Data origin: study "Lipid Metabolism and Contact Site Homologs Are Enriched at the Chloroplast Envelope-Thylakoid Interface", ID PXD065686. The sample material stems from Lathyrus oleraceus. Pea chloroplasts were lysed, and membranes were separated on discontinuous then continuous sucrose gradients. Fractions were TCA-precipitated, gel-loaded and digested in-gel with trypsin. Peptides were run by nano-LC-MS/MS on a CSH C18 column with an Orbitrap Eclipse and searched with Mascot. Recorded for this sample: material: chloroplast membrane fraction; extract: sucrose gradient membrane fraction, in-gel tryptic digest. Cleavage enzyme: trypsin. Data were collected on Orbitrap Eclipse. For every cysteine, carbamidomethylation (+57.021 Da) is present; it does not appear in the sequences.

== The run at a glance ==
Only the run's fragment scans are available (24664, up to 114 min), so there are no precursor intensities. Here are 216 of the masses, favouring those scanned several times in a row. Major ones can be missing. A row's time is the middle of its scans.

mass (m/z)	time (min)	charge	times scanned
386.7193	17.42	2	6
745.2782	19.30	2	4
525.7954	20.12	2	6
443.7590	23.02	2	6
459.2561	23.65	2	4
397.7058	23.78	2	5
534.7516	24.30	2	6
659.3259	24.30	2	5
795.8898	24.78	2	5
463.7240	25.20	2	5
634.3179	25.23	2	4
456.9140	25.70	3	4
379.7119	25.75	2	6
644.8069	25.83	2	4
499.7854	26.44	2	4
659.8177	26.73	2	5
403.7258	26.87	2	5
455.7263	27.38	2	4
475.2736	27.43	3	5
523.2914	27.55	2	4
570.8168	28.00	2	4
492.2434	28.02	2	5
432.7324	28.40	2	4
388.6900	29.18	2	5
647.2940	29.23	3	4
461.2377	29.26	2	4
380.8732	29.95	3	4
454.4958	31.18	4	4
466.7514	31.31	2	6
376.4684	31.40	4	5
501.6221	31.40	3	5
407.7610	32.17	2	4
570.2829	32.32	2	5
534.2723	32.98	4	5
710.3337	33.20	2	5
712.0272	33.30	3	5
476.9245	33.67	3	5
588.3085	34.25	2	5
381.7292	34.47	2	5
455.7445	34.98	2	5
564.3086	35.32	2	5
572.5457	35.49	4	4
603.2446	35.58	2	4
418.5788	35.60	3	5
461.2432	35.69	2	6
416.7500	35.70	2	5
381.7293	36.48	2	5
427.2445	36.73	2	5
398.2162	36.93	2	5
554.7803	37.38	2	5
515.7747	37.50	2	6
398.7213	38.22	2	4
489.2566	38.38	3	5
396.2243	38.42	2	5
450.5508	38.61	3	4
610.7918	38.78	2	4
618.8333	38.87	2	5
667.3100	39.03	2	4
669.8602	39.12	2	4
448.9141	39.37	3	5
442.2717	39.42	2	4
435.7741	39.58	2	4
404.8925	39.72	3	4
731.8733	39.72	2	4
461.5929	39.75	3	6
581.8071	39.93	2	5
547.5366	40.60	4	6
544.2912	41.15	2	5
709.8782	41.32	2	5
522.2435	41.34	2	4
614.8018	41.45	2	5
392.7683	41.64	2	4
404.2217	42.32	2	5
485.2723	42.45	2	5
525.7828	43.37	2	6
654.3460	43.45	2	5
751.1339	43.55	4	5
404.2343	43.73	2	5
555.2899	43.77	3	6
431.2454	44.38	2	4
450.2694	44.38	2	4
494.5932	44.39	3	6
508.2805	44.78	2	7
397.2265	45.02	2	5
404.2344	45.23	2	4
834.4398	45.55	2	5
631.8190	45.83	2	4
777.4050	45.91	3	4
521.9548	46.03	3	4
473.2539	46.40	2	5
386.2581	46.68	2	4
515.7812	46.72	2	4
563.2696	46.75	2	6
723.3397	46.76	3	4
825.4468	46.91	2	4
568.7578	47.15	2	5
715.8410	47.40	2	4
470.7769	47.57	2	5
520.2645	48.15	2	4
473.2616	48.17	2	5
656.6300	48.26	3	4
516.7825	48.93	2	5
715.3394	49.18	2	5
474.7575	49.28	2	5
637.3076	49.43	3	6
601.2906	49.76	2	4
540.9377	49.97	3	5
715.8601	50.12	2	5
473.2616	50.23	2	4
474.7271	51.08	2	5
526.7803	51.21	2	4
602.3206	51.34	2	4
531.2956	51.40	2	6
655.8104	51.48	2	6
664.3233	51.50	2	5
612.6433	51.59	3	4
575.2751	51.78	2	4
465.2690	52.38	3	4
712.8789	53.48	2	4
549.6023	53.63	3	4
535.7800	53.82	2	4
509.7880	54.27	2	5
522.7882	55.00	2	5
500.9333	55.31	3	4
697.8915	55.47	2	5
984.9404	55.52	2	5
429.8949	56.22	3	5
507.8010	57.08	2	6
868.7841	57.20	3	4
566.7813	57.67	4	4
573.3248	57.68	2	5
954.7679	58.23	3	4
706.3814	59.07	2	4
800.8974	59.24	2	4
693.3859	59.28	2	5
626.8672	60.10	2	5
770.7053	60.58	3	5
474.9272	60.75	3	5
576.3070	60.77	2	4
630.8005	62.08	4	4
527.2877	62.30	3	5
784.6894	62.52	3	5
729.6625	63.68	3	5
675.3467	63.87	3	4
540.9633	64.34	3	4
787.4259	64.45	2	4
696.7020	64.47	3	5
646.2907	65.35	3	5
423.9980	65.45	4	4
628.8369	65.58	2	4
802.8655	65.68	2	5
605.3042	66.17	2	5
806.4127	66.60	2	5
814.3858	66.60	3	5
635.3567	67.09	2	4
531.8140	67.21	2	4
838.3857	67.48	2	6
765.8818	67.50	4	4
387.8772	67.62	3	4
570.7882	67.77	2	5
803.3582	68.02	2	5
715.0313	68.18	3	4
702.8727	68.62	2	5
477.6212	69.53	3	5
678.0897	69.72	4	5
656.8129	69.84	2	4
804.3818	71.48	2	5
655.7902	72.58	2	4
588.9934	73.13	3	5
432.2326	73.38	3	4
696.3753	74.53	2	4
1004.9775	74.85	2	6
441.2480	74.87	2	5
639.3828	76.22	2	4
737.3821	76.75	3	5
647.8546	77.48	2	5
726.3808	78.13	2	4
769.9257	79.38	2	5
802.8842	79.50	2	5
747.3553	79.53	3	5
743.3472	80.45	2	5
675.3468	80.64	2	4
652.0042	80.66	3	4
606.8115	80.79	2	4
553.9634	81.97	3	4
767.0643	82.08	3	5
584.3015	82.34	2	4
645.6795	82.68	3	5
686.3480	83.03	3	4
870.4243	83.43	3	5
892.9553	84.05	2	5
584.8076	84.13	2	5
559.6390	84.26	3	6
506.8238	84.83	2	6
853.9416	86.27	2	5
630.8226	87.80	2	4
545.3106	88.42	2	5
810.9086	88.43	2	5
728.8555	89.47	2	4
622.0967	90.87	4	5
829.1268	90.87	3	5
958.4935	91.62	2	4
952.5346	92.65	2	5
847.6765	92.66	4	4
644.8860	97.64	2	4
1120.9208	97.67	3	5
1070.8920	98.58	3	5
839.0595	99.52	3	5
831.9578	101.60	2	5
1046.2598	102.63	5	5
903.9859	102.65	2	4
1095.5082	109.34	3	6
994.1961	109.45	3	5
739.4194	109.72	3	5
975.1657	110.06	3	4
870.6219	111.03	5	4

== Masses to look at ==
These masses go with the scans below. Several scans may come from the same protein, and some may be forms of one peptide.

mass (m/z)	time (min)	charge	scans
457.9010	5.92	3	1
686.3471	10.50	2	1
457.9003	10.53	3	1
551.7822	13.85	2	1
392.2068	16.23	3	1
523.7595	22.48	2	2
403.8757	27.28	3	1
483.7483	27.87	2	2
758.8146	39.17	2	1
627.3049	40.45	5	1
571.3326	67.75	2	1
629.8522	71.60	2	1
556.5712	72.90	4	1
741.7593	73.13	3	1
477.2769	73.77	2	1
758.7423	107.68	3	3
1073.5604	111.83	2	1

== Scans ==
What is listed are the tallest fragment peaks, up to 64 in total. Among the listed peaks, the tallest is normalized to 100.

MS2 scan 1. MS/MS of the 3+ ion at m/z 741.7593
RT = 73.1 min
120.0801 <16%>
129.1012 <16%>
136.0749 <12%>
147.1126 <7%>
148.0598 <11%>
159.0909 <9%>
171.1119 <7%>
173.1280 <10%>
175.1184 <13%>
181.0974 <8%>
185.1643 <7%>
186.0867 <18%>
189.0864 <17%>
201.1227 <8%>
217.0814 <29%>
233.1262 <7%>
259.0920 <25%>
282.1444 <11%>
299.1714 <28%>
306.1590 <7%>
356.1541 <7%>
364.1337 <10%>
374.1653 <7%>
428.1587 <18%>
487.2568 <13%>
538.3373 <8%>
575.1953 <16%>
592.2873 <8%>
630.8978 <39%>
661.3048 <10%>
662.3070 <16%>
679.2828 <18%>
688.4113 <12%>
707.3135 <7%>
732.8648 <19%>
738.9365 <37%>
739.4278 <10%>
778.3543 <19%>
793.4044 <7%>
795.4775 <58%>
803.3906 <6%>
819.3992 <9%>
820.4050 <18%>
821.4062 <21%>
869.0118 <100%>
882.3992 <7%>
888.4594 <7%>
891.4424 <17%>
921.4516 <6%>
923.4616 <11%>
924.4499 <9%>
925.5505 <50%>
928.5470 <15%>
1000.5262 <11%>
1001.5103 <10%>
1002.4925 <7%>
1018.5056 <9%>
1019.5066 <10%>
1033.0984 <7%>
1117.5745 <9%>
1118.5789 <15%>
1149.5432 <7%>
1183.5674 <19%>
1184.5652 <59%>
Fragment annotation: 175.1184: y1, 538.3373: y9(2+), 630.8978: y11(2+), 688.4113: y12(2+), 738.9365: y13(2+), 795.4775: y14(2+), 869.0118: y15(2+), 925.5505: y16(2+), 1033.0984: y18(2+), 374.1653: b4, 487.2568: b5, 356.1541: b4-H2O, 1002.4925: b10-H2O, 120.0801: immonium F
Candidate sequences:
1. TGSQLFLTDGKPNRPPLLLR, probability 90%
Source protein: DUF676 domain-containing protein (KIW84_071827, A0A9D4VKI8)

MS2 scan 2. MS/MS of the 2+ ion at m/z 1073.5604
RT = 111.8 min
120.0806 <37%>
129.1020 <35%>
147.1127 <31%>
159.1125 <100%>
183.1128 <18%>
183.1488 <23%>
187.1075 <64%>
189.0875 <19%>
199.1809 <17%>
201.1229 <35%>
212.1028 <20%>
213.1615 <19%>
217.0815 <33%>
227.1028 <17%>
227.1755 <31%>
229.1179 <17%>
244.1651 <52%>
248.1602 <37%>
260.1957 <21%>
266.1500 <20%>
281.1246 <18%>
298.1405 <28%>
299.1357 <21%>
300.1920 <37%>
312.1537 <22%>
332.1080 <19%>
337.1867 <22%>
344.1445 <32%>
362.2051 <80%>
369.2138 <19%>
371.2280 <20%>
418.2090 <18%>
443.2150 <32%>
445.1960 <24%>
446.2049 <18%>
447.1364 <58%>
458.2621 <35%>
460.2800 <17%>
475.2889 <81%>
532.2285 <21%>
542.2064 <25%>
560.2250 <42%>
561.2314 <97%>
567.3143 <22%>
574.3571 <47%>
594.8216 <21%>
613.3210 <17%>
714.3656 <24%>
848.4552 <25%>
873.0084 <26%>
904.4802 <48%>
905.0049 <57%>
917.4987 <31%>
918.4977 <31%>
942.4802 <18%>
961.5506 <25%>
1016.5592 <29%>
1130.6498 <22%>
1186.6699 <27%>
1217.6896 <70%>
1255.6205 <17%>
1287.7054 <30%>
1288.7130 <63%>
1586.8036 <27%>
Fragment annotation: 147.1127: y1, 248.1602: y2, 362.2051: y3, 475.2889: y4, 574.3571: y5, 917.4987: y8, 1016.5592: y9, 1186.6699: y11, 1287.7054: y12, 187.1075: b2, 300.1920: b3, 129.1020: y1-H2O, 458.2621: y4-NH3, 369.2138: b4-H2O, 159.1125: a2, 332.1080: internal SED, 344.1445: internal DDI, 371.2280: internal TGLV, 443.2150: internal LVDD, 445.1960: internal ISED, 447.1364: internal SEDD, 918.4977: y8 13C
Candidate sequences:
1. SVISEDDITGLVDDIVINTK, probability 99%
Source protein: Uncharacterized protein (KIW84_013192, A0A9D5BJP3)

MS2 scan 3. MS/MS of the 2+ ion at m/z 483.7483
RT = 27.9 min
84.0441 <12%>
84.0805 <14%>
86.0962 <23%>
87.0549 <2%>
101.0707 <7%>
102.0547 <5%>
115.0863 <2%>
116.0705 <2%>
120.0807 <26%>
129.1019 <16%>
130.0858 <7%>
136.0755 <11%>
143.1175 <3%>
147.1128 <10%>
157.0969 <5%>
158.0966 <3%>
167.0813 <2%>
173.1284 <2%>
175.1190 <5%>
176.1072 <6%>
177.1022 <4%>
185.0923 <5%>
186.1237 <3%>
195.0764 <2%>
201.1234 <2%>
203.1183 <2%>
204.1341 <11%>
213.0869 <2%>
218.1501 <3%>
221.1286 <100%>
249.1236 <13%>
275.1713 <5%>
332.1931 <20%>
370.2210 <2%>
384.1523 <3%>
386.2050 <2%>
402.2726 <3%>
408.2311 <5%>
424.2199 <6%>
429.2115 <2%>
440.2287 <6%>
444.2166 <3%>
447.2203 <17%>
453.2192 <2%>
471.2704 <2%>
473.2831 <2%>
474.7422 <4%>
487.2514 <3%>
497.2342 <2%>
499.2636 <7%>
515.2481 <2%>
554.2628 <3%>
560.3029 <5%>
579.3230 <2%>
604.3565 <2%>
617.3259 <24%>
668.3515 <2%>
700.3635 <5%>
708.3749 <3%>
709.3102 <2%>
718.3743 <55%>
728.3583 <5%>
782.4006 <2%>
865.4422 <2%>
Fragment annotation: 147.1128: y1, 204.1341: y2, 275.1713: y3, 332.1931: y4, 447.2203: y5, 560.3029: y6, 617.3259: y7, 718.3743: y8, 865.4422: y9, 249.1236: b2, 129.1019: y1-H2O, 130.0858: y1-NH3, 186.1237: y2-H2O, 429.2115: y5-H2O, 700.3635: y8-H2O, 424.2199: y9-H2O(2+), 221.1286: a2, 474.7422: p-H2O(2+), 84.0805: immonium K-NH3, 86.0962: immonium L/I, 120.0807: immonium F
Candidate sequences:
1. TFTGIDGAGK, probability 99%
Source protein: DUF676 domain-containing protein (KIW84_071827, A0A9D4VKI8)

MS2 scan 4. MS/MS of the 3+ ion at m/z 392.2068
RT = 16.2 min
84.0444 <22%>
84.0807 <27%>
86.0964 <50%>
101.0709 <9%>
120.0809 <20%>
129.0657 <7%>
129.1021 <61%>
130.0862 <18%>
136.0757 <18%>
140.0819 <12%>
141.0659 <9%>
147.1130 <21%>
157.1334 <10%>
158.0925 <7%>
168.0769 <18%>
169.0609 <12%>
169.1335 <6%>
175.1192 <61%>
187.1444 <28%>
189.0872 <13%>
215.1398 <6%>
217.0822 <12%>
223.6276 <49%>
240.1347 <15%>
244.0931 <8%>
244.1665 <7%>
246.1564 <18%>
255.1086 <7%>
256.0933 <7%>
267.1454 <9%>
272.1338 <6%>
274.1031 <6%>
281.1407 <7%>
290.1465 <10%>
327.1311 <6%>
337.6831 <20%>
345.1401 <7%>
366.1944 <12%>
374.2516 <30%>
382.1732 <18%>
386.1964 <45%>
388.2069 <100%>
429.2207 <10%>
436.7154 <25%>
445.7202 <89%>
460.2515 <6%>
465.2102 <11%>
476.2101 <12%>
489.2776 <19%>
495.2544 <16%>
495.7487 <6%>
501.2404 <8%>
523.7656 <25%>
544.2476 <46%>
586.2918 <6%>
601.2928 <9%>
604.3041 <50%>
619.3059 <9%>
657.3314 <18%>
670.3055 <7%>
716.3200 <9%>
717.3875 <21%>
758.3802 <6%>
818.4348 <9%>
Fragment annotation: 147.1130: y1, 374.2516: y3, 489.2776: y4, 604.3041: y5, 717.3875: y6, 818.4348: y7, 495.7487: y9(2+), 129.1021: y1-H2O, 130.0862: y1-NH3, 586.2918: y5-H2O, 157.1334: a2, 244.0931: internal AGD, 256.0933: internal GDT-H2O, 274.1031: internal GDT, 345.1401: internal AGDT, 84.0807: immonium K-NH3, 86.0964: immonium L/I
Candidate sequences:
1. IAGDTIDDARK, probability 99%
Source protein: Tyrosine-specific transport protein (KIW84_012396, A0A9D5BHQ1)

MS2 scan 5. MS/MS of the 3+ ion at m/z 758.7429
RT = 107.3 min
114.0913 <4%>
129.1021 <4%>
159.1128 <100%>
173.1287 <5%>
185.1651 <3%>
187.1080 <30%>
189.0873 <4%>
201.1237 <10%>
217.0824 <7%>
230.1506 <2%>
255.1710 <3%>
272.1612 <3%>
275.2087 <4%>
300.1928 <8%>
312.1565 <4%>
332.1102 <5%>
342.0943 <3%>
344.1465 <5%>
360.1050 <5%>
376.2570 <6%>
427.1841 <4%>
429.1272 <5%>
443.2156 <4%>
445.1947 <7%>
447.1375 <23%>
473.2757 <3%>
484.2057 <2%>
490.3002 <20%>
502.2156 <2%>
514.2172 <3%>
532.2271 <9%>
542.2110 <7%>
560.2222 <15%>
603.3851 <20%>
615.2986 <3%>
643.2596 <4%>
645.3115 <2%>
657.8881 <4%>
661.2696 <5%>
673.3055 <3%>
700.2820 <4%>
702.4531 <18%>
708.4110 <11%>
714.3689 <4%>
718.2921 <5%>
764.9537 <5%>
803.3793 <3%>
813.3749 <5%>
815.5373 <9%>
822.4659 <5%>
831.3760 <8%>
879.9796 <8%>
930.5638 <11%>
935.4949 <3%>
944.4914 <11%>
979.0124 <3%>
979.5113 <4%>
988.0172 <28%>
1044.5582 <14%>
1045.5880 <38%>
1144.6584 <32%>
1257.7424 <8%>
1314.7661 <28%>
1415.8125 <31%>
Relative to scan 2, this peptide measures about 128.10 Da heavier. Shared peaks include that scan's b2 and b3. Shifted by that mass: that scan's y1 to 275.2087 (y2 here), y2 to 376.2570 (y3 here), y3 to 490.3002 (y4 here), y4 to 603.3851 (y5 here), y5 to 702.4531 (y6 here).
Fragment annotation: 275.2087: y2, 376.2570: y3, 490.3002: y4, 603.3851: y5, 702.4531: y6, 815.5373: y7, 930.5638: y8, 1045.5880: y9, 1144.6584: y10, 1257.7424: y11, 1314.7661: y12, 657.8881: y12(2+), 1415.8125: y13, 708.4110: y13(2+), 764.9537: y14(2+), 822.4659: y15(2+), 879.9796: y16(2+), 988.0172: y18(2+), 1044.5582: y19(2+), 187.1080: b2, 300.1928: b3, 129.1021: y1-H2O, 473.2757: y4-NH3, 935.4949: y17-H2O(2+), 979.0124: y18-H2O(2+), 979.5113: y18-NH3(2+), 159.1128: a2, 173.1287: internal IS-CO, 189.0873: internal SE-CO, 201.1237: internal IS, 217.0824: internal SE, 230.1506: internal TK, 272.1612: internal ITG, 332.1102: internal SED, 342.0943: internal EDD-H2O, 344.1465: internal DDI, 360.1050: internal EDD, 443.2156: internal LVDD, 445.1947: internal ISED, 447.1375: internal SEDD
Candidate sequences:
1. SVISEDDITGLVDDIVINTKK, probability 99%
Source protein: Uncharacterized protein (KIW84_013192, A0A9D5BJP3)

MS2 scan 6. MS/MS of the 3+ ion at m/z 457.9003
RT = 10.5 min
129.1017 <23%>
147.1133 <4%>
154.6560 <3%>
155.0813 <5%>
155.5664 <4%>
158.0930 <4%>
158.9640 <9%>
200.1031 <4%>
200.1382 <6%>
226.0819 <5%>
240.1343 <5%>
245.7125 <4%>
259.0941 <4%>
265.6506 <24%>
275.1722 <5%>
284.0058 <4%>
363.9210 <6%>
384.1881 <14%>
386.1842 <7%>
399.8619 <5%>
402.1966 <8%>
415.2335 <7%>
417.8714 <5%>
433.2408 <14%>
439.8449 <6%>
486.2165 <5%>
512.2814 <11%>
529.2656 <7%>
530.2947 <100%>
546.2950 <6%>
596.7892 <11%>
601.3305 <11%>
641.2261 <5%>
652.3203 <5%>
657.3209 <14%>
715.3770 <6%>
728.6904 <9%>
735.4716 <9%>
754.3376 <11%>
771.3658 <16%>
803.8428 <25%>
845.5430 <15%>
Fragment annotation: 147.1133: y1, 275.1722: y2, 433.2408: y4, 530.2947: y5, 265.6506: y5(2+), 601.3305: y6, 715.3770: y7, 200.1382: b2, 529.2656: b5, 657.3209: b6, 771.3658: b7, 386.1842: b7(2+), 129.1017: y1-H2O, 415.2335: y4-H2O, 512.2814: y5-H2O, 754.3376: b7-NH3, 155.0813: internal PG, 200.1031: internal AQ, 259.0941: internal EE, 384.1881: internal PGTQ
Candidate sequences:
1. AKEEAQNAPGTQK, probability 99%
Source protein: DUF676 domain-containing protein (KIW84_071827, A0A9D4VKI8)

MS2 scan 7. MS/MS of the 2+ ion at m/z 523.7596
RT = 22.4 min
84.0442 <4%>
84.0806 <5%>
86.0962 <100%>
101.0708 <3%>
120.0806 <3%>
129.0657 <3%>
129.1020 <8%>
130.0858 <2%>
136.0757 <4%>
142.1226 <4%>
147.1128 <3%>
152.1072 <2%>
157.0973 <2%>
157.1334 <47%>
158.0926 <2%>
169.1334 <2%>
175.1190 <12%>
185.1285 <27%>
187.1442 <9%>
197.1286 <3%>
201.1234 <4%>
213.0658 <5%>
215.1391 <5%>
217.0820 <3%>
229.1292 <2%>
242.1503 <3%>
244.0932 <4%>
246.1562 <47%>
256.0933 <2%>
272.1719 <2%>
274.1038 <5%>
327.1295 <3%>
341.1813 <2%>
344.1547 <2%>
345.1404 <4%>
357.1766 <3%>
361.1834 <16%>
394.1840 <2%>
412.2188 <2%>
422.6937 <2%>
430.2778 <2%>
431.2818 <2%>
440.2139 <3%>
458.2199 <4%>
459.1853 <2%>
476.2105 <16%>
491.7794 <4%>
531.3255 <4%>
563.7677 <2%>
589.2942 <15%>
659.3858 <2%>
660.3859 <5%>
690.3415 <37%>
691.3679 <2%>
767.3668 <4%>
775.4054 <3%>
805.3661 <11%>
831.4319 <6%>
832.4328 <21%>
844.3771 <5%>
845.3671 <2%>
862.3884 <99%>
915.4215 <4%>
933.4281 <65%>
Relative to scan 4, the neutral mass is about 128.09 Da lighter. Shifted by that mass: that scan's y3 to 246.1562 (y2 here), y4 to 361.1834 (y3 here), y5 to 476.2105 (y4 here), y6 to 589.2942 (y5 here), y7 to 690.3415 (y6 here).
Fragment annotation: 175.1190: y1, 246.1562: y2, 361.1834: y3, 476.2105: y4, 589.2942: y5, 690.3415: y6, 805.3661: y7, 862.3884: y8, 933.4281: y9, 185.1285: b2, 242.1503: b3, 357.1766: b4, 458.2199: b5, 158.0926: y1-NH3, 229.1292: y2-NH3, 344.1547: y3-NH3, 459.1853: y4-NH3, 394.1840: y7-H2O(2+), 844.3771: y8-H2O, 845.3671: y8-NH3, 422.6937: y8-H2O(2+), 915.4215: y9-H2O, 440.2139: b5-H2O, 157.1334: a2, 101.0708: internal AG-CO, 129.0657: internal AG, 187.1442: internal TI-CO, 197.1286: internal TI-H2O, 215.1391: internal TI, 217.0820: internal DT, 244.0932: internal AGD, 256.0933: internal GDT-H2O, 274.1038: internal GDT, 345.1404: internal AGDT, 86.0962: immonium L/I
Candidate sequences:
1. IAGDTIDDAR, probability 99%
Source protein: Tyrosine-specific transport protein (KIW84_012396, A0A9D5BHQ1)

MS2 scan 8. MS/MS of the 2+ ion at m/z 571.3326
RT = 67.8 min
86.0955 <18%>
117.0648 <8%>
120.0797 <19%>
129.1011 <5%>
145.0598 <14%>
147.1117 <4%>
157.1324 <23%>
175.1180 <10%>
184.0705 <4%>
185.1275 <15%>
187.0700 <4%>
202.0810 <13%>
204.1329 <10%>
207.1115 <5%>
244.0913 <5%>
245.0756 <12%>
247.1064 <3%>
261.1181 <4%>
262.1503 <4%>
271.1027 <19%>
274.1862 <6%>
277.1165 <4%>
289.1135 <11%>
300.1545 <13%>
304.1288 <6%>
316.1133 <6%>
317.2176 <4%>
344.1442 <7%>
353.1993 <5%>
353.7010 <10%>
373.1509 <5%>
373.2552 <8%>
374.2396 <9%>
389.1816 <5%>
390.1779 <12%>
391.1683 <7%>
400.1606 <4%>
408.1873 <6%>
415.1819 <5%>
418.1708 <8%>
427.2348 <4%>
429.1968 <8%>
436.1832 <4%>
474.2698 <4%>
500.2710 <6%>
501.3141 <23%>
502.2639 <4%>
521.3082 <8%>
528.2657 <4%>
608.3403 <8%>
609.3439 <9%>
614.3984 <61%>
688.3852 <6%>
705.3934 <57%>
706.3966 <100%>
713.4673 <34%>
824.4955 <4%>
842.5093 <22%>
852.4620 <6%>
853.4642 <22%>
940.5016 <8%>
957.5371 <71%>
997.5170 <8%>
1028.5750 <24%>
Fragment annotation: 175.1180: y1, 274.1862: y2, 373.2552: y3, 501.3141: y4, 614.3984: y5, 713.4673: y6, 842.5093: y7, 957.5371: y8, 1028.5750: y9, 185.1275: b2, 300.1545: b3, 429.1968: b4, 528.2657: b5, 824.4955: y7-H2O, 940.5016: y8-NH3, 157.1324: a2, 500.2710: a5, 187.0700: internal AD, 245.0756: internal DE, 316.1133: internal ADE, 344.1442: internal DEV, 415.1819: internal ADEV, 86.0955: immonium L/I
Candidate sequences:
1. LADEVLQVVR, probability 99%
Source protein: DUF676 domain-containing protein (KIW84_071827, A0A9D4VKI8)
Likely co-fragmented peptide: SGGSFPSFGLGK (2+), giving 145.0598: b2, 147.1117: y1, 202.0810: b3, 204.1329: y2, 289.1135: b4, 317.2176: y3, 374.2396: y4, 436.1832: b5, 521.3082: y5, 608.3403: y6, 705.3934: y7, 852.4620: y8

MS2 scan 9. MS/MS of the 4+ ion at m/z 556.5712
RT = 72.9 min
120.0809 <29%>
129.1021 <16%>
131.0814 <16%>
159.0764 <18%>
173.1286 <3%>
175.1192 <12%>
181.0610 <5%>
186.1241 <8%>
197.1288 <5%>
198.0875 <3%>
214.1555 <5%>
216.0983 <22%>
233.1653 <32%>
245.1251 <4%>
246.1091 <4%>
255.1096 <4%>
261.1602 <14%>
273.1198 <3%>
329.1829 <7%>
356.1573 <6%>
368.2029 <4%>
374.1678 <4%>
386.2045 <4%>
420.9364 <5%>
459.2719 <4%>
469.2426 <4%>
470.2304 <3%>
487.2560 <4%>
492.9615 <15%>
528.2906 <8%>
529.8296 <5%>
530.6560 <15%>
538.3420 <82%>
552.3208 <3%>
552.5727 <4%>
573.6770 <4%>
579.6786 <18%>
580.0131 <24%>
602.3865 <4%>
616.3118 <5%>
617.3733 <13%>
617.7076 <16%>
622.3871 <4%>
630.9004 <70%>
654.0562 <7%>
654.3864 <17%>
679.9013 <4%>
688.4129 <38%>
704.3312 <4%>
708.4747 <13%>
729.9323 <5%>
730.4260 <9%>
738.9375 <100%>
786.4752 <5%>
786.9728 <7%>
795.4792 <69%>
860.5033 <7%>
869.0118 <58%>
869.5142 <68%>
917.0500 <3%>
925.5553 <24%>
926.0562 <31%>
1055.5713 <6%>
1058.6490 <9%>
Same neutral mass as scan 1, in a different charge state and at about the same time. Recurring here: scan 1's y1, y9(2+), y11(2+), y12(2+), y13(2+), y14(2+), y15(2+) and y16(2+).
Fragment annotation: 175.1192: y1, 708.4747: y6, 538.3420: y9(2+), 602.3865: y10(2+), 630.9004: y11(2+), 420.9364: y11(3+), 688.4129: y12(2+), 738.9375: y13(2+), 492.9615: y13(3+), 795.4792: y14(2+), 530.6560: y14(3+), 869.0118: y15(2+), 579.6786: y15(3+), 925.5553: y16(2+), 617.3733: y16(3+), 159.0764: b2, 246.1091: b3, 374.1678: b4, 487.2560: b5, 1058.6490: y9-NH3, 529.8296: y9-NH3(2+), 622.3871: y11-NH3(2+), 679.9013: y12-NH3(2+), 729.9323: y13-H2O(2+), 730.4260: y13-NH3(2+), 786.4752: y14-H2O(2+), 786.9728: y14-NH3(2+), 860.5033: y15-NH3(2+), 917.0500: y16-NH3(2+), 356.1573: b4-H2O, 469.2426: b5-H2O, 470.2304: b5-NH3, 616.3118: b6-H2O, 131.0814: a2, 552.3208: p-NH3(4+), 186.1241: internal GK, 198.0875: internal SQ-H2O, 216.0983: internal SQ, 233.1653: internal LF-CO, 255.1096: internal GSQ-H2O, 261.1602: internal LF, 273.1198: internal GSQ, 329.1829: internal SQL, 368.2029: internal PNR, 386.2045: internal GSQL, 120.0809: immonium F, 552.5727: p-NH3(4+) 13C, 580.0131: y15(3+) 13C, 617.7076: y16(3+) 13C, 869.5142: y15(2+) 13C, 926.0562: y16(2+) 13C
Candidate sequences:
1. TGSQLFLTDGKPNRPPLLLR, probability 99%
Source protein: DUF676 domain-containing protein (KIW84_071827, A0A9D4VKI8)

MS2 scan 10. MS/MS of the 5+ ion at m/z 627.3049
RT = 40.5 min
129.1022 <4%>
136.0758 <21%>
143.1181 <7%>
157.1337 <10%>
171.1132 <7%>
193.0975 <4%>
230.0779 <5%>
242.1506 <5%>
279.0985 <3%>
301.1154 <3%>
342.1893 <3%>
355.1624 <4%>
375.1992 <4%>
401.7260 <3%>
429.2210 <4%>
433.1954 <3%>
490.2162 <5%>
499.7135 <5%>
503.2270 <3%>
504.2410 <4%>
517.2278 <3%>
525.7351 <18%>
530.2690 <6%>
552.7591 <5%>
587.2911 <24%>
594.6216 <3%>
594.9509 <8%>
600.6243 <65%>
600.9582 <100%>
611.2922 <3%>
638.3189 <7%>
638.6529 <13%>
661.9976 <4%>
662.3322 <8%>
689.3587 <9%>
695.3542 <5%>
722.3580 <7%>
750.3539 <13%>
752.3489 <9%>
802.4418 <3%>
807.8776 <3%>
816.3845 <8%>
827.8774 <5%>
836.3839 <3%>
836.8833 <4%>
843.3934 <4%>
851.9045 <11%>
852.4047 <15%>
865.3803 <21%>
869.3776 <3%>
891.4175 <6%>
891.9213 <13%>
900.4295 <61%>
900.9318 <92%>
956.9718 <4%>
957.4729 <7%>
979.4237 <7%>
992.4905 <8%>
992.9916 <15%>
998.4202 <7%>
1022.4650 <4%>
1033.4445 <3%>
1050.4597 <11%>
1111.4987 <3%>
Fragment annotation: none made
Candidate sequences: unknown

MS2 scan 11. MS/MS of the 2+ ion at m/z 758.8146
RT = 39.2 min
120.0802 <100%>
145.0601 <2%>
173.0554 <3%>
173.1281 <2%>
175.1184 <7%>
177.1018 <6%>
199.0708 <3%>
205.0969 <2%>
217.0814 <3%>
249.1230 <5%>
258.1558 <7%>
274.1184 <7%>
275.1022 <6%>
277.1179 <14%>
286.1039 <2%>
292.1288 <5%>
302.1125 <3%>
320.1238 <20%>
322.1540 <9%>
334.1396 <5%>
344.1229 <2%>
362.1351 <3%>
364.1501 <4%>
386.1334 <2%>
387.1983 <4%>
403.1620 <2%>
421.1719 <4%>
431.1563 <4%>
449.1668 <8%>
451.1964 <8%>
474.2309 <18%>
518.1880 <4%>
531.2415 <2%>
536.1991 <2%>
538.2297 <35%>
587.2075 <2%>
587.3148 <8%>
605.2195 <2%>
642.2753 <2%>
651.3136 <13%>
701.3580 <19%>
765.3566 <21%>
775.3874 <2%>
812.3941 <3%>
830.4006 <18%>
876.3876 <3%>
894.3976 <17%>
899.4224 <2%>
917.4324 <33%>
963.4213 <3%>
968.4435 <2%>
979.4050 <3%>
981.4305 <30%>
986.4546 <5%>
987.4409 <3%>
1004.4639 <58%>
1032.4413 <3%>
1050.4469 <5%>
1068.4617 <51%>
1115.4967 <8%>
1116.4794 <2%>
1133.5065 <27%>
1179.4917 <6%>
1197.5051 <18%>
Fragment annotation: 175.1184: y1, 322.1540: y2, 451.1964: y3, 538.2297: y4, 651.3136: y5, 765.3566: y6, 894.3976: y7, 981.4305: y8, 1068.4617: y9, 1197.5051: y10, 173.0554: b2, 320.1238: b3, 449.1668: b4, 536.1991: b5, 979.4050: b9, 258.1558: y2-CH4SO, 387.1983: y3-CH4SO, 474.2309: y4-CH4SO, 587.3148: y5-CH4SO, 701.3580: y6-CH4SO, 830.4006: y7-CH4SO, 876.3876: y7-H2O, 917.4324: y8-CH4SO, 963.4213: y8-H2O, 1004.4639: y9-CH4SO, 1050.4469: y9-H2O, 1133.5065: y10-CH4SO, 1179.4917: y10-H2O, 302.1125: b3-H2O, 431.1563: b4-H2O, 518.1880: b5-H2O, 605.2195: b6-H2O, 145.0601: a2, 292.1288: a3, 421.1719: a4, 177.1018: internal GF-CO, 199.0708: internal ES-H2O, 205.0969: internal GF, 217.0814: internal ES, 249.1230: internal FE-CO, 277.1179: internal FE, 334.1396: internal GFE, 364.1501: internal FES, 120.0802: immonium F
Candidate sequences:
1. DGFESSENLSEM[Oxidation]R, probability 99%
Source protein: Tyrosine-specific transport protein (KIW84_012396, A0A9D5BHQ1)

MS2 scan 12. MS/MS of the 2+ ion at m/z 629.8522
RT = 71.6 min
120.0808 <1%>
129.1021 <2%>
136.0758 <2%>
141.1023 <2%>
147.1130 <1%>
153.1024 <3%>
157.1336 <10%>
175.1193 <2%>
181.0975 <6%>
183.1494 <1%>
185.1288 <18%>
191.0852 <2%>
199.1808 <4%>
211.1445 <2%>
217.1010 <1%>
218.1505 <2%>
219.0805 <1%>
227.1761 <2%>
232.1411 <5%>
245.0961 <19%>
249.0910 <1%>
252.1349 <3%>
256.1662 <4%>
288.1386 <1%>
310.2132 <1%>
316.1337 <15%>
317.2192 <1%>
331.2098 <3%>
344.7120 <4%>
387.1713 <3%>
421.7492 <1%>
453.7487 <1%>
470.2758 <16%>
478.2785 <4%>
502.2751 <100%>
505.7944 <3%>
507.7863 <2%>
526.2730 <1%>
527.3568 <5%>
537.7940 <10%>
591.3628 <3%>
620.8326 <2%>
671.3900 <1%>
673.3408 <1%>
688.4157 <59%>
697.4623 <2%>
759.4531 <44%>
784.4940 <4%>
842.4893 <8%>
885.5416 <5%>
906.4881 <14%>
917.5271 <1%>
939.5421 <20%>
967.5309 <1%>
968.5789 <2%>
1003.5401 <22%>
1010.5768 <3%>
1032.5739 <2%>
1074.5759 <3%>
Fragment annotation: 175.1193: y1, 232.1411: y2, 331.2098: y3, 478.2785: y4, 591.3628: y5, 688.4157: y6, 344.7120: y6(2+), 759.4531: y7, 906.4881: y8, 453.7487: y8(2+), 1003.5401: y9, 502.2751: y9(2+), 1074.5759: y10, 537.7940: y10(2+), 185.1288: b2, 256.1662: b3, 671.3900: y6-NH3, 842.4893: y8-CH4SO, 421.7492: y8-CH4SO(2+), 939.5421: y9-CH4SO, 470.2758: y9-CH4SO(2+), 1010.5768: y10-CH4SO, 505.7944: y10-CH4SO(2+), 157.1336: a2, 183.1494: internal PL-CO, 191.0852: internal M[Oxidation]A-CO, 211.1445: internal PL, 217.1010: internal PM[Oxidation]-CO, 219.0805: internal M[Oxidation]A, 245.0961: internal PM[Oxidation], 316.1337: internal APM[Oxidation], 387.1713: internal AAPM[Oxidation], 526.2730: internal PM[Oxidation]APL, 673.3408: internal PM[Oxidation]APLF, 120.0808: immonium F
Candidate sequences:
1. LAAPM[Oxidation]APLFVGR, probability 99%
Source protein: DUF676 domain-containing protein (KIW84_071827, A0A9D4VKI8)

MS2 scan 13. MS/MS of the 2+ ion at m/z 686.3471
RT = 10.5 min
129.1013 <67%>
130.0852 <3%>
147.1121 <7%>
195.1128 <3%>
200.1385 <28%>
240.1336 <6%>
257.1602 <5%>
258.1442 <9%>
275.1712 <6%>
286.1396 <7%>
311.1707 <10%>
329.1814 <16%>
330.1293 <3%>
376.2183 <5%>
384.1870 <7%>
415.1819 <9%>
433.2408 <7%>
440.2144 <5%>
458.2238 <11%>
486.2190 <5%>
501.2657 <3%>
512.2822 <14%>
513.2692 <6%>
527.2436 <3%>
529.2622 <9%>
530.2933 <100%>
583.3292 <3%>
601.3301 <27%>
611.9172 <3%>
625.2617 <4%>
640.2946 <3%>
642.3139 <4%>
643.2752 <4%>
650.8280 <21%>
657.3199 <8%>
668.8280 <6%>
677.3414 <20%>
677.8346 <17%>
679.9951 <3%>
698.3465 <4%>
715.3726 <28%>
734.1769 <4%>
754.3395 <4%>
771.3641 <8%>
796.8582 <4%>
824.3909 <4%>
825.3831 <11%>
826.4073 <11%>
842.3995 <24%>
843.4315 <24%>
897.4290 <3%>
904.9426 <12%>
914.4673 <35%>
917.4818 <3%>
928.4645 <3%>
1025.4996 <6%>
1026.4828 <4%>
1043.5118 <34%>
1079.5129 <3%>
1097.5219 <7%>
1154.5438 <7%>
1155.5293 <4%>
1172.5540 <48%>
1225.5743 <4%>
Same neutral mass as scan 6, at another charge and at about the same time. Recurring here: scan 6's b6, b7, y1, y2, y4, y5, y6 and y7.
Fragment annotation: 147.1121: y1, 275.1712: y2, 376.2183: y3, 433.2408: y4, 530.2933: y5, 601.3301: y6, 715.3726: y7, 843.4315: y8, 914.4673: y9, 1043.5118: y10, 1172.5540: y11, 650.8280: y12(2+), 200.1385: b2, 329.1814: b3, 458.2238: b4, 529.2622: b5, 657.3199: b6, 771.3641: b7, 842.3995: b8, 1097.5219: b11, 1225.5743: b12, 129.1013: y1-H2O, 130.0852: y1-NH3, 257.1602: y2-H2O, 258.1442: y2-NH3, 512.2822: y5-H2O, 513.2692: y5-NH3, 698.3465: y7-NH3, 826.4073: y8-NH3, 1025.4996: y10-H2O, 1026.4828: y10-NH3, 1154.5438: y11-H2O, 1155.5293: y11-NH3, 642.3139: y12-NH3(2+), 311.1707: b3-H2O, 440.2144: b4-H2O, 640.2946: b6-NH3, 754.3395: b7-NH3, 824.3909: b8-H2O, 1079.5129: b11-H2O, 501.2657: a5, 677.3414: p-H2O(2+), 677.8346: p-NH3(2+), 330.1293: internal EEA, 384.1870: internal PGTQ
Candidate sequences:
1. AKEEAQNAPGTQK, probability 99%
Source protein: DUF676 domain-containing protein (KIW84_071827, A0A9D4VKI8)

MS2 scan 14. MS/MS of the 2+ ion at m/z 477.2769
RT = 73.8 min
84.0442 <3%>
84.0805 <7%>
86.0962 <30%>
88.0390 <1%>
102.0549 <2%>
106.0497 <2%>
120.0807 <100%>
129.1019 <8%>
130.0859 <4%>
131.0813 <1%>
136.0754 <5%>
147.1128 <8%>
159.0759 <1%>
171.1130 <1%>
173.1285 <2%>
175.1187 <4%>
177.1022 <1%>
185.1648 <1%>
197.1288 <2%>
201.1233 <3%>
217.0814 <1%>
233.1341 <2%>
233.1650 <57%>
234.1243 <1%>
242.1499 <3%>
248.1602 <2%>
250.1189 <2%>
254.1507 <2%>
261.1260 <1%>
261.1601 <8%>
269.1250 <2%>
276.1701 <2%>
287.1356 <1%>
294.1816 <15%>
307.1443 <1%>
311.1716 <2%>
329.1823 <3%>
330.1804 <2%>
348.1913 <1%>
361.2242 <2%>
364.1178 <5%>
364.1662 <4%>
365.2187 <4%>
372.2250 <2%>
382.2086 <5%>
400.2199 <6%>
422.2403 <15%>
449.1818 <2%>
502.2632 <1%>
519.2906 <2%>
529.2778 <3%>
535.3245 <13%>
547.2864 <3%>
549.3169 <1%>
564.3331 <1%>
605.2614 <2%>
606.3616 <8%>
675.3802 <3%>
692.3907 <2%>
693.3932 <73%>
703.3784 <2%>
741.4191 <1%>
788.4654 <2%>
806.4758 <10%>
Fragment annotation: 147.1128: y1, 294.1816: y2, 365.2187: y3, 422.2403: y4, 535.3245: y5, 606.3616: y6, 693.3932: y7, 806.4758: y8, 261.1601: b2, 348.1913: b3, 129.1019: y1-H2O, 130.0859: y1-NH3, 276.1701: y2-H2O, 675.3802: y7-H2O, 788.4654: y8-H2O, 330.1804: b3-H2O, 233.1650: a2, 131.0813: internal SA-CO, 159.0759: internal SA, 171.1130: internal LG, 173.1285: internal LS-CO, 201.1233: internal LS, 242.1499: internal ALG, 329.1823: internal SALG, 84.0805: immonium K-NH3, 86.0962: immonium L/I, 120.0807: immonium F
Candidate sequences:
1. FLSALGAFK, probability 99%
Source protein: DUF676 domain-containing protein (KIW84_071827, A0A9D4VKI8)

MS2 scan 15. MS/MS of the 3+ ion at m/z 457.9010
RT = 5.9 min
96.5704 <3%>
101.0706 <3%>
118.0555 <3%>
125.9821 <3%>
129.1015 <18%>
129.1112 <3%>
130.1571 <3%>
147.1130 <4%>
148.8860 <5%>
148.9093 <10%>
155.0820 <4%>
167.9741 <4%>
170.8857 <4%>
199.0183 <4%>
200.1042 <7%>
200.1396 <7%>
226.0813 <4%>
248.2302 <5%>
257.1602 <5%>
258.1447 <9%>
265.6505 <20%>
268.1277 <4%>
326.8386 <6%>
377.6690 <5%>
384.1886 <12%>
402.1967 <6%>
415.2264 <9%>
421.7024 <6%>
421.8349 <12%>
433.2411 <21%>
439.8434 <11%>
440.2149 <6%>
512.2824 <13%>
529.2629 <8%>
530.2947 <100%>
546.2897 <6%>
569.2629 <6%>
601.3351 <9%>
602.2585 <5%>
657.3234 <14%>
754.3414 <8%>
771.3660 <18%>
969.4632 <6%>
The same neutral mass as scan 13, in a different charge state, but 5 min earlier. The peaks in common include scan 13's b2, b5, b6, b7, y1, y4, y5 and y6.
Fragment annotation: 147.1130: y1, 433.2411: y4, 530.2947: y5, 265.6505: y5(2+), 601.3351: y6, 200.1396: b2, 529.2629: b5, 657.3234: b6, 771.3660: b7, 421.7024: b8(2+), 129.1015: y1-H2O, 257.1602: y2-H2O, 258.1447: y2-NH3, 415.2264: y4-H2O, 512.2824: y5-H2O, 440.2149: b4-H2O, 754.3414: b7-NH3, 377.6690: b7-NH3(2+), 155.0820: internal PG, 200.1042: internal AQ, 384.1886: internal PGTQ, 101.0706: immonium Q
Candidate sequences:
1. AKEEAQNAPGTQK, probability 99%
Source protein: DUF676 domain-containing protein (KIW84_071827, A0A9D4VKI8)

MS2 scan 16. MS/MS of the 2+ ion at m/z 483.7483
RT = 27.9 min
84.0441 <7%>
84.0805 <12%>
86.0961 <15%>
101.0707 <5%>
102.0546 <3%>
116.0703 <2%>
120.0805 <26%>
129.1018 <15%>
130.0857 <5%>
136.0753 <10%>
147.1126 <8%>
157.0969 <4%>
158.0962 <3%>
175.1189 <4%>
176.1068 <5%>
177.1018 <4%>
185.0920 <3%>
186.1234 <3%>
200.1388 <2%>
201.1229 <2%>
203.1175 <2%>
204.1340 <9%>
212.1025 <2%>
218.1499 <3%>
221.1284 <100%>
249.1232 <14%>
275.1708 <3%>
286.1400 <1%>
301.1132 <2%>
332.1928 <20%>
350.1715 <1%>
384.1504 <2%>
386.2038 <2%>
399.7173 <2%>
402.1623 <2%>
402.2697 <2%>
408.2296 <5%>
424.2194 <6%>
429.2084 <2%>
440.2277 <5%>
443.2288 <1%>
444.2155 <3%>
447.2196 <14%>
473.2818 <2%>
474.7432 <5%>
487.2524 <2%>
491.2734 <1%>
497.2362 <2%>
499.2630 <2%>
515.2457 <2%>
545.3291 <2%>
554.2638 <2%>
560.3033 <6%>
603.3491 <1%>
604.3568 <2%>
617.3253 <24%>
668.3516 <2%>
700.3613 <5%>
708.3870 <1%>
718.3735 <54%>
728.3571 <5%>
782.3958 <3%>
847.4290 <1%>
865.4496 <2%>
Same precursor as scan 3 and at about the same time. Shared peaks include that scan's y1, y2, y3, y4, y5, y6, y7 and y8.
Fragment annotation: 147.1126: y1, 204.1340: y2, 275.1708: y3, 332.1928: y4, 447.2196: y5, 560.3033: y6, 617.3253: y7, 718.3735: y8, 249.1232: b2, 350.1715: b3, 129.1018: y1-H2O, 130.0857: y1-NH3, 186.1234: y2-H2O, 429.2084: y5-H2O, 700.3613: y8-H2O, 847.4290: y9-H2O, 424.2194: y9-H2O(2+), 221.1284: a2, 474.7432: p-H2O(2+), 286.1400: internal GID, 301.1132: internal DGAG, 84.0805: immonium K-NH3, 86.0961: immonium L/I, 120.0805: immonium F
Candidate sequences:
1. TFTGIDGAGK, probability 99%
Source protein: DUF676 domain-containing protein (KIW84_071827, A0A9D4VKI8)

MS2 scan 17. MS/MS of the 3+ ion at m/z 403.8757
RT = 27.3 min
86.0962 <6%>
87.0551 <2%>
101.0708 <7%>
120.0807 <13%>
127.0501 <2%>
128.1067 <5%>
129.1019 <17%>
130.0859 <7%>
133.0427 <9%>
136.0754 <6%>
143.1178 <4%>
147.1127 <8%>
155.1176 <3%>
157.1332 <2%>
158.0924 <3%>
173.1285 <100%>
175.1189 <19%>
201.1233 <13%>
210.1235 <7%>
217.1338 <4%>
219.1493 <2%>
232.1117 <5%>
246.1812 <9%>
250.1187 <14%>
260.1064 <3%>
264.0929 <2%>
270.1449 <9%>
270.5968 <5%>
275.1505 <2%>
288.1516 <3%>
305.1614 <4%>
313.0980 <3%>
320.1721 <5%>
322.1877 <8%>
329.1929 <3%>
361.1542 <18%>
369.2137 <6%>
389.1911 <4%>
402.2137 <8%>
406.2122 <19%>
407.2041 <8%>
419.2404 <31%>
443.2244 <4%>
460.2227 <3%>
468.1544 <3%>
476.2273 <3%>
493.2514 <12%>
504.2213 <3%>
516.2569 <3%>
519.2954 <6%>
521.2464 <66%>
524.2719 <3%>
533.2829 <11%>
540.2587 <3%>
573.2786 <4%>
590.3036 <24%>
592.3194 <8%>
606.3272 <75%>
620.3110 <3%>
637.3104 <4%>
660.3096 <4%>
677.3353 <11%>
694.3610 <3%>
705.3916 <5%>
Fragment annotation: 175.1189: y1, 322.1877: y2, 419.2404: y3, 210.1235: y3(2+), 533.2829: y4, 590.3036: y5, 402.2137: y7(2+), 320.1721: b2, 407.2041: b3, 521.2464: b4, 620.3110: b5, 677.3353: b6, 158.0924: y1-NH3, 305.1614: y2-NH3, 516.2569: y4-NH3, 573.2786: y5-NH3, 389.1911: b3-H2O, 504.2213: b4-NH3, 660.3096: b6-NH3, 493.2514: a4, 592.3194: a5, 87.0551: immonium N, 120.0807: immonium F, 136.0754: immonium Y
Candidate sequences:
1. RYSNVGNPFR, probability 99%
Source protein: Uncharacterized protein (KIW84_013192, A0A9D5BJP3)
Likely co-fragmented peptide: TVSLCVK (2+), giving 147.1127: y1, 201.1233: b2, 246.1812: y2, 406.2122: y3, 519.2954: y4, 606.3272: y5, 705.3916: y6

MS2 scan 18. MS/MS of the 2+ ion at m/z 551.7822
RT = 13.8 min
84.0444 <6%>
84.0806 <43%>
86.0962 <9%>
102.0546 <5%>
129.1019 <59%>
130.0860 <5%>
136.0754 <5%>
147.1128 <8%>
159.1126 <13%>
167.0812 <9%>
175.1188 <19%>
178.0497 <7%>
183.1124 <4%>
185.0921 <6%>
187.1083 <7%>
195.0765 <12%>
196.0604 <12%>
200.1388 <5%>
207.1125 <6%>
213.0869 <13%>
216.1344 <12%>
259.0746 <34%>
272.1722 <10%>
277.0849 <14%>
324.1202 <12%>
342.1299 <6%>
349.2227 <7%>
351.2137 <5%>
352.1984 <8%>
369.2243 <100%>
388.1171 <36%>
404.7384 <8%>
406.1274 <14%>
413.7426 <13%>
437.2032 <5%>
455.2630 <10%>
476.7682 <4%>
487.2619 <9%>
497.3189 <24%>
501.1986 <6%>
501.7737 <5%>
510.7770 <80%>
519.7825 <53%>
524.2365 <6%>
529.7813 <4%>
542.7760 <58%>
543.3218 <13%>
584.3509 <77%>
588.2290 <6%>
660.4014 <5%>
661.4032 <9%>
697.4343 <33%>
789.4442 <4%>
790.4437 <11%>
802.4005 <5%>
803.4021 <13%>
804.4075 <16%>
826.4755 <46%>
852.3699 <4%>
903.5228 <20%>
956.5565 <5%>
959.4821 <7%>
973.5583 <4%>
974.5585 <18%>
Fragment annotation: 175.1188: y1, 272.1722: y2, 369.2243: y3, 497.3189: y4, 584.3509: y5, 697.4343: y6, 349.2227: y6(2+), 826.4755: y7, 413.7426: y7(2+), 487.2619: y8(2+), 277.0849: b2, 406.1274: b3, 351.2137: y3-H2O, 352.1984: y3-NH3, 404.7384: y7-H2O(2+), 455.2630: y8-CH4SO(2+), 213.0869: b2-CH4SO, 259.0746: b2-H2O, 342.1299: b3-CH4SO, 388.1171: b3-H2O, 501.1986: b4-H2O, 588.2290: b5-H2O, 102.0546: a1, 519.7825: p-CH4SO(2+), 542.7760: p-H2O(2+), 216.1344: internal SK, 84.0444: immonium E-H2O, 84.0806: immonium K-NH3, 86.0962: immonium L/I
Candidate sequences:
1. EM[Oxidation]ELSKPPR, probability 99%
Source protein: DUF676 domain-containing protein (KIW84_071827, A0A9D4VKI8)

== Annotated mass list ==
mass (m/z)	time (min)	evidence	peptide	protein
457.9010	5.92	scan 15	AKEEAQNAPGTQK	DUF676 domain-containing protein (A0A9D4VKI8)
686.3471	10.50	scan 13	AKEEAQNAPGTQK	DUF676 domain-containing protein (A0A9D4VKI8)
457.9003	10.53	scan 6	AKEEAQNAPGTQK	DUF676 domain-containing protein (A0A9D4VKI8)
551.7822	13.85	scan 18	EM[Oxidation]ELSKPPR	DUF676 domain-containing protein (A0A9D4VKI8)
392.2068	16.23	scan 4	IAGDTIDDARK	Tyrosine-specific transport protein (A0A9D5BHQ1)
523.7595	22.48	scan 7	IAGDTIDDAR	Tyrosine-specific transport protein (A0A9D5BHQ1)
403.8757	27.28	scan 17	RYSNVGNPFR	Uncharacterized protein (A0A9D5BJP3)
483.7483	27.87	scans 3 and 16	TFTGIDGAGK	DUF676 domain-containing protein (A0A9D4VKI8)
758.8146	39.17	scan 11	DGFESSENLSEM[Oxidation]R	Tyrosine-specific transport protein (A0A9D5BHQ1)
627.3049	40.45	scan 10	unknown	-
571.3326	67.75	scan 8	LADEVLQVVR	DUF676 domain-containing protein (A0A9D4VKI8)
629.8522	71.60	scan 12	LAAPM[Oxidation]APLFVGR	DUF676 domain-containing protein (A0A9D4VKI8)
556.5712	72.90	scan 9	TGSQLFLTDGKPNRPPLLLR	DUF676 domain-containing protein (A0A9D4VKI8)
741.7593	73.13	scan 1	TGSQLFLTDGKPNRPPLLLR	DUF676 domain-containing protein (A0A9D4VKI8)
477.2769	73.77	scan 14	FLSALGAFK	DUF676 domain-containing protein (A0A9D4VKI8)
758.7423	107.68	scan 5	SVISEDDITGLVDDIVINTKK	Uncharacterized protein (A0A9D5BJP3)
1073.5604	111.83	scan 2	SVISEDDITGLVDDIVINTK	Uncharacterized protein (A0A9D5BJP3)

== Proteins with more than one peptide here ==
- Scans 1, 3, 6, 8, 9, 12, 13, 14, 15, 16 and 18: 7 peptides of DUF676 domain-containing protein (KIW84_071827, A0A9D4VKI8). These scans cover residues 140-149, 151-160, 256-287, 297-305, 329-337 and 369-381 of its 457 residues.
- Scans 2, 5 and 17: 3 peptides of Uncharacterized protein (KIW84_013192, A0A9D5BJP3). These scans cover residues 85-94 and 105-125 of its 139 residues.
- Scans 4, 7 and 11: 3 peptides of Tyrosine-specific transport protein (KIW84_012396, A0A9D5BHQ1). These scans cover residues 224-234 and 345-357 of its 400 residues.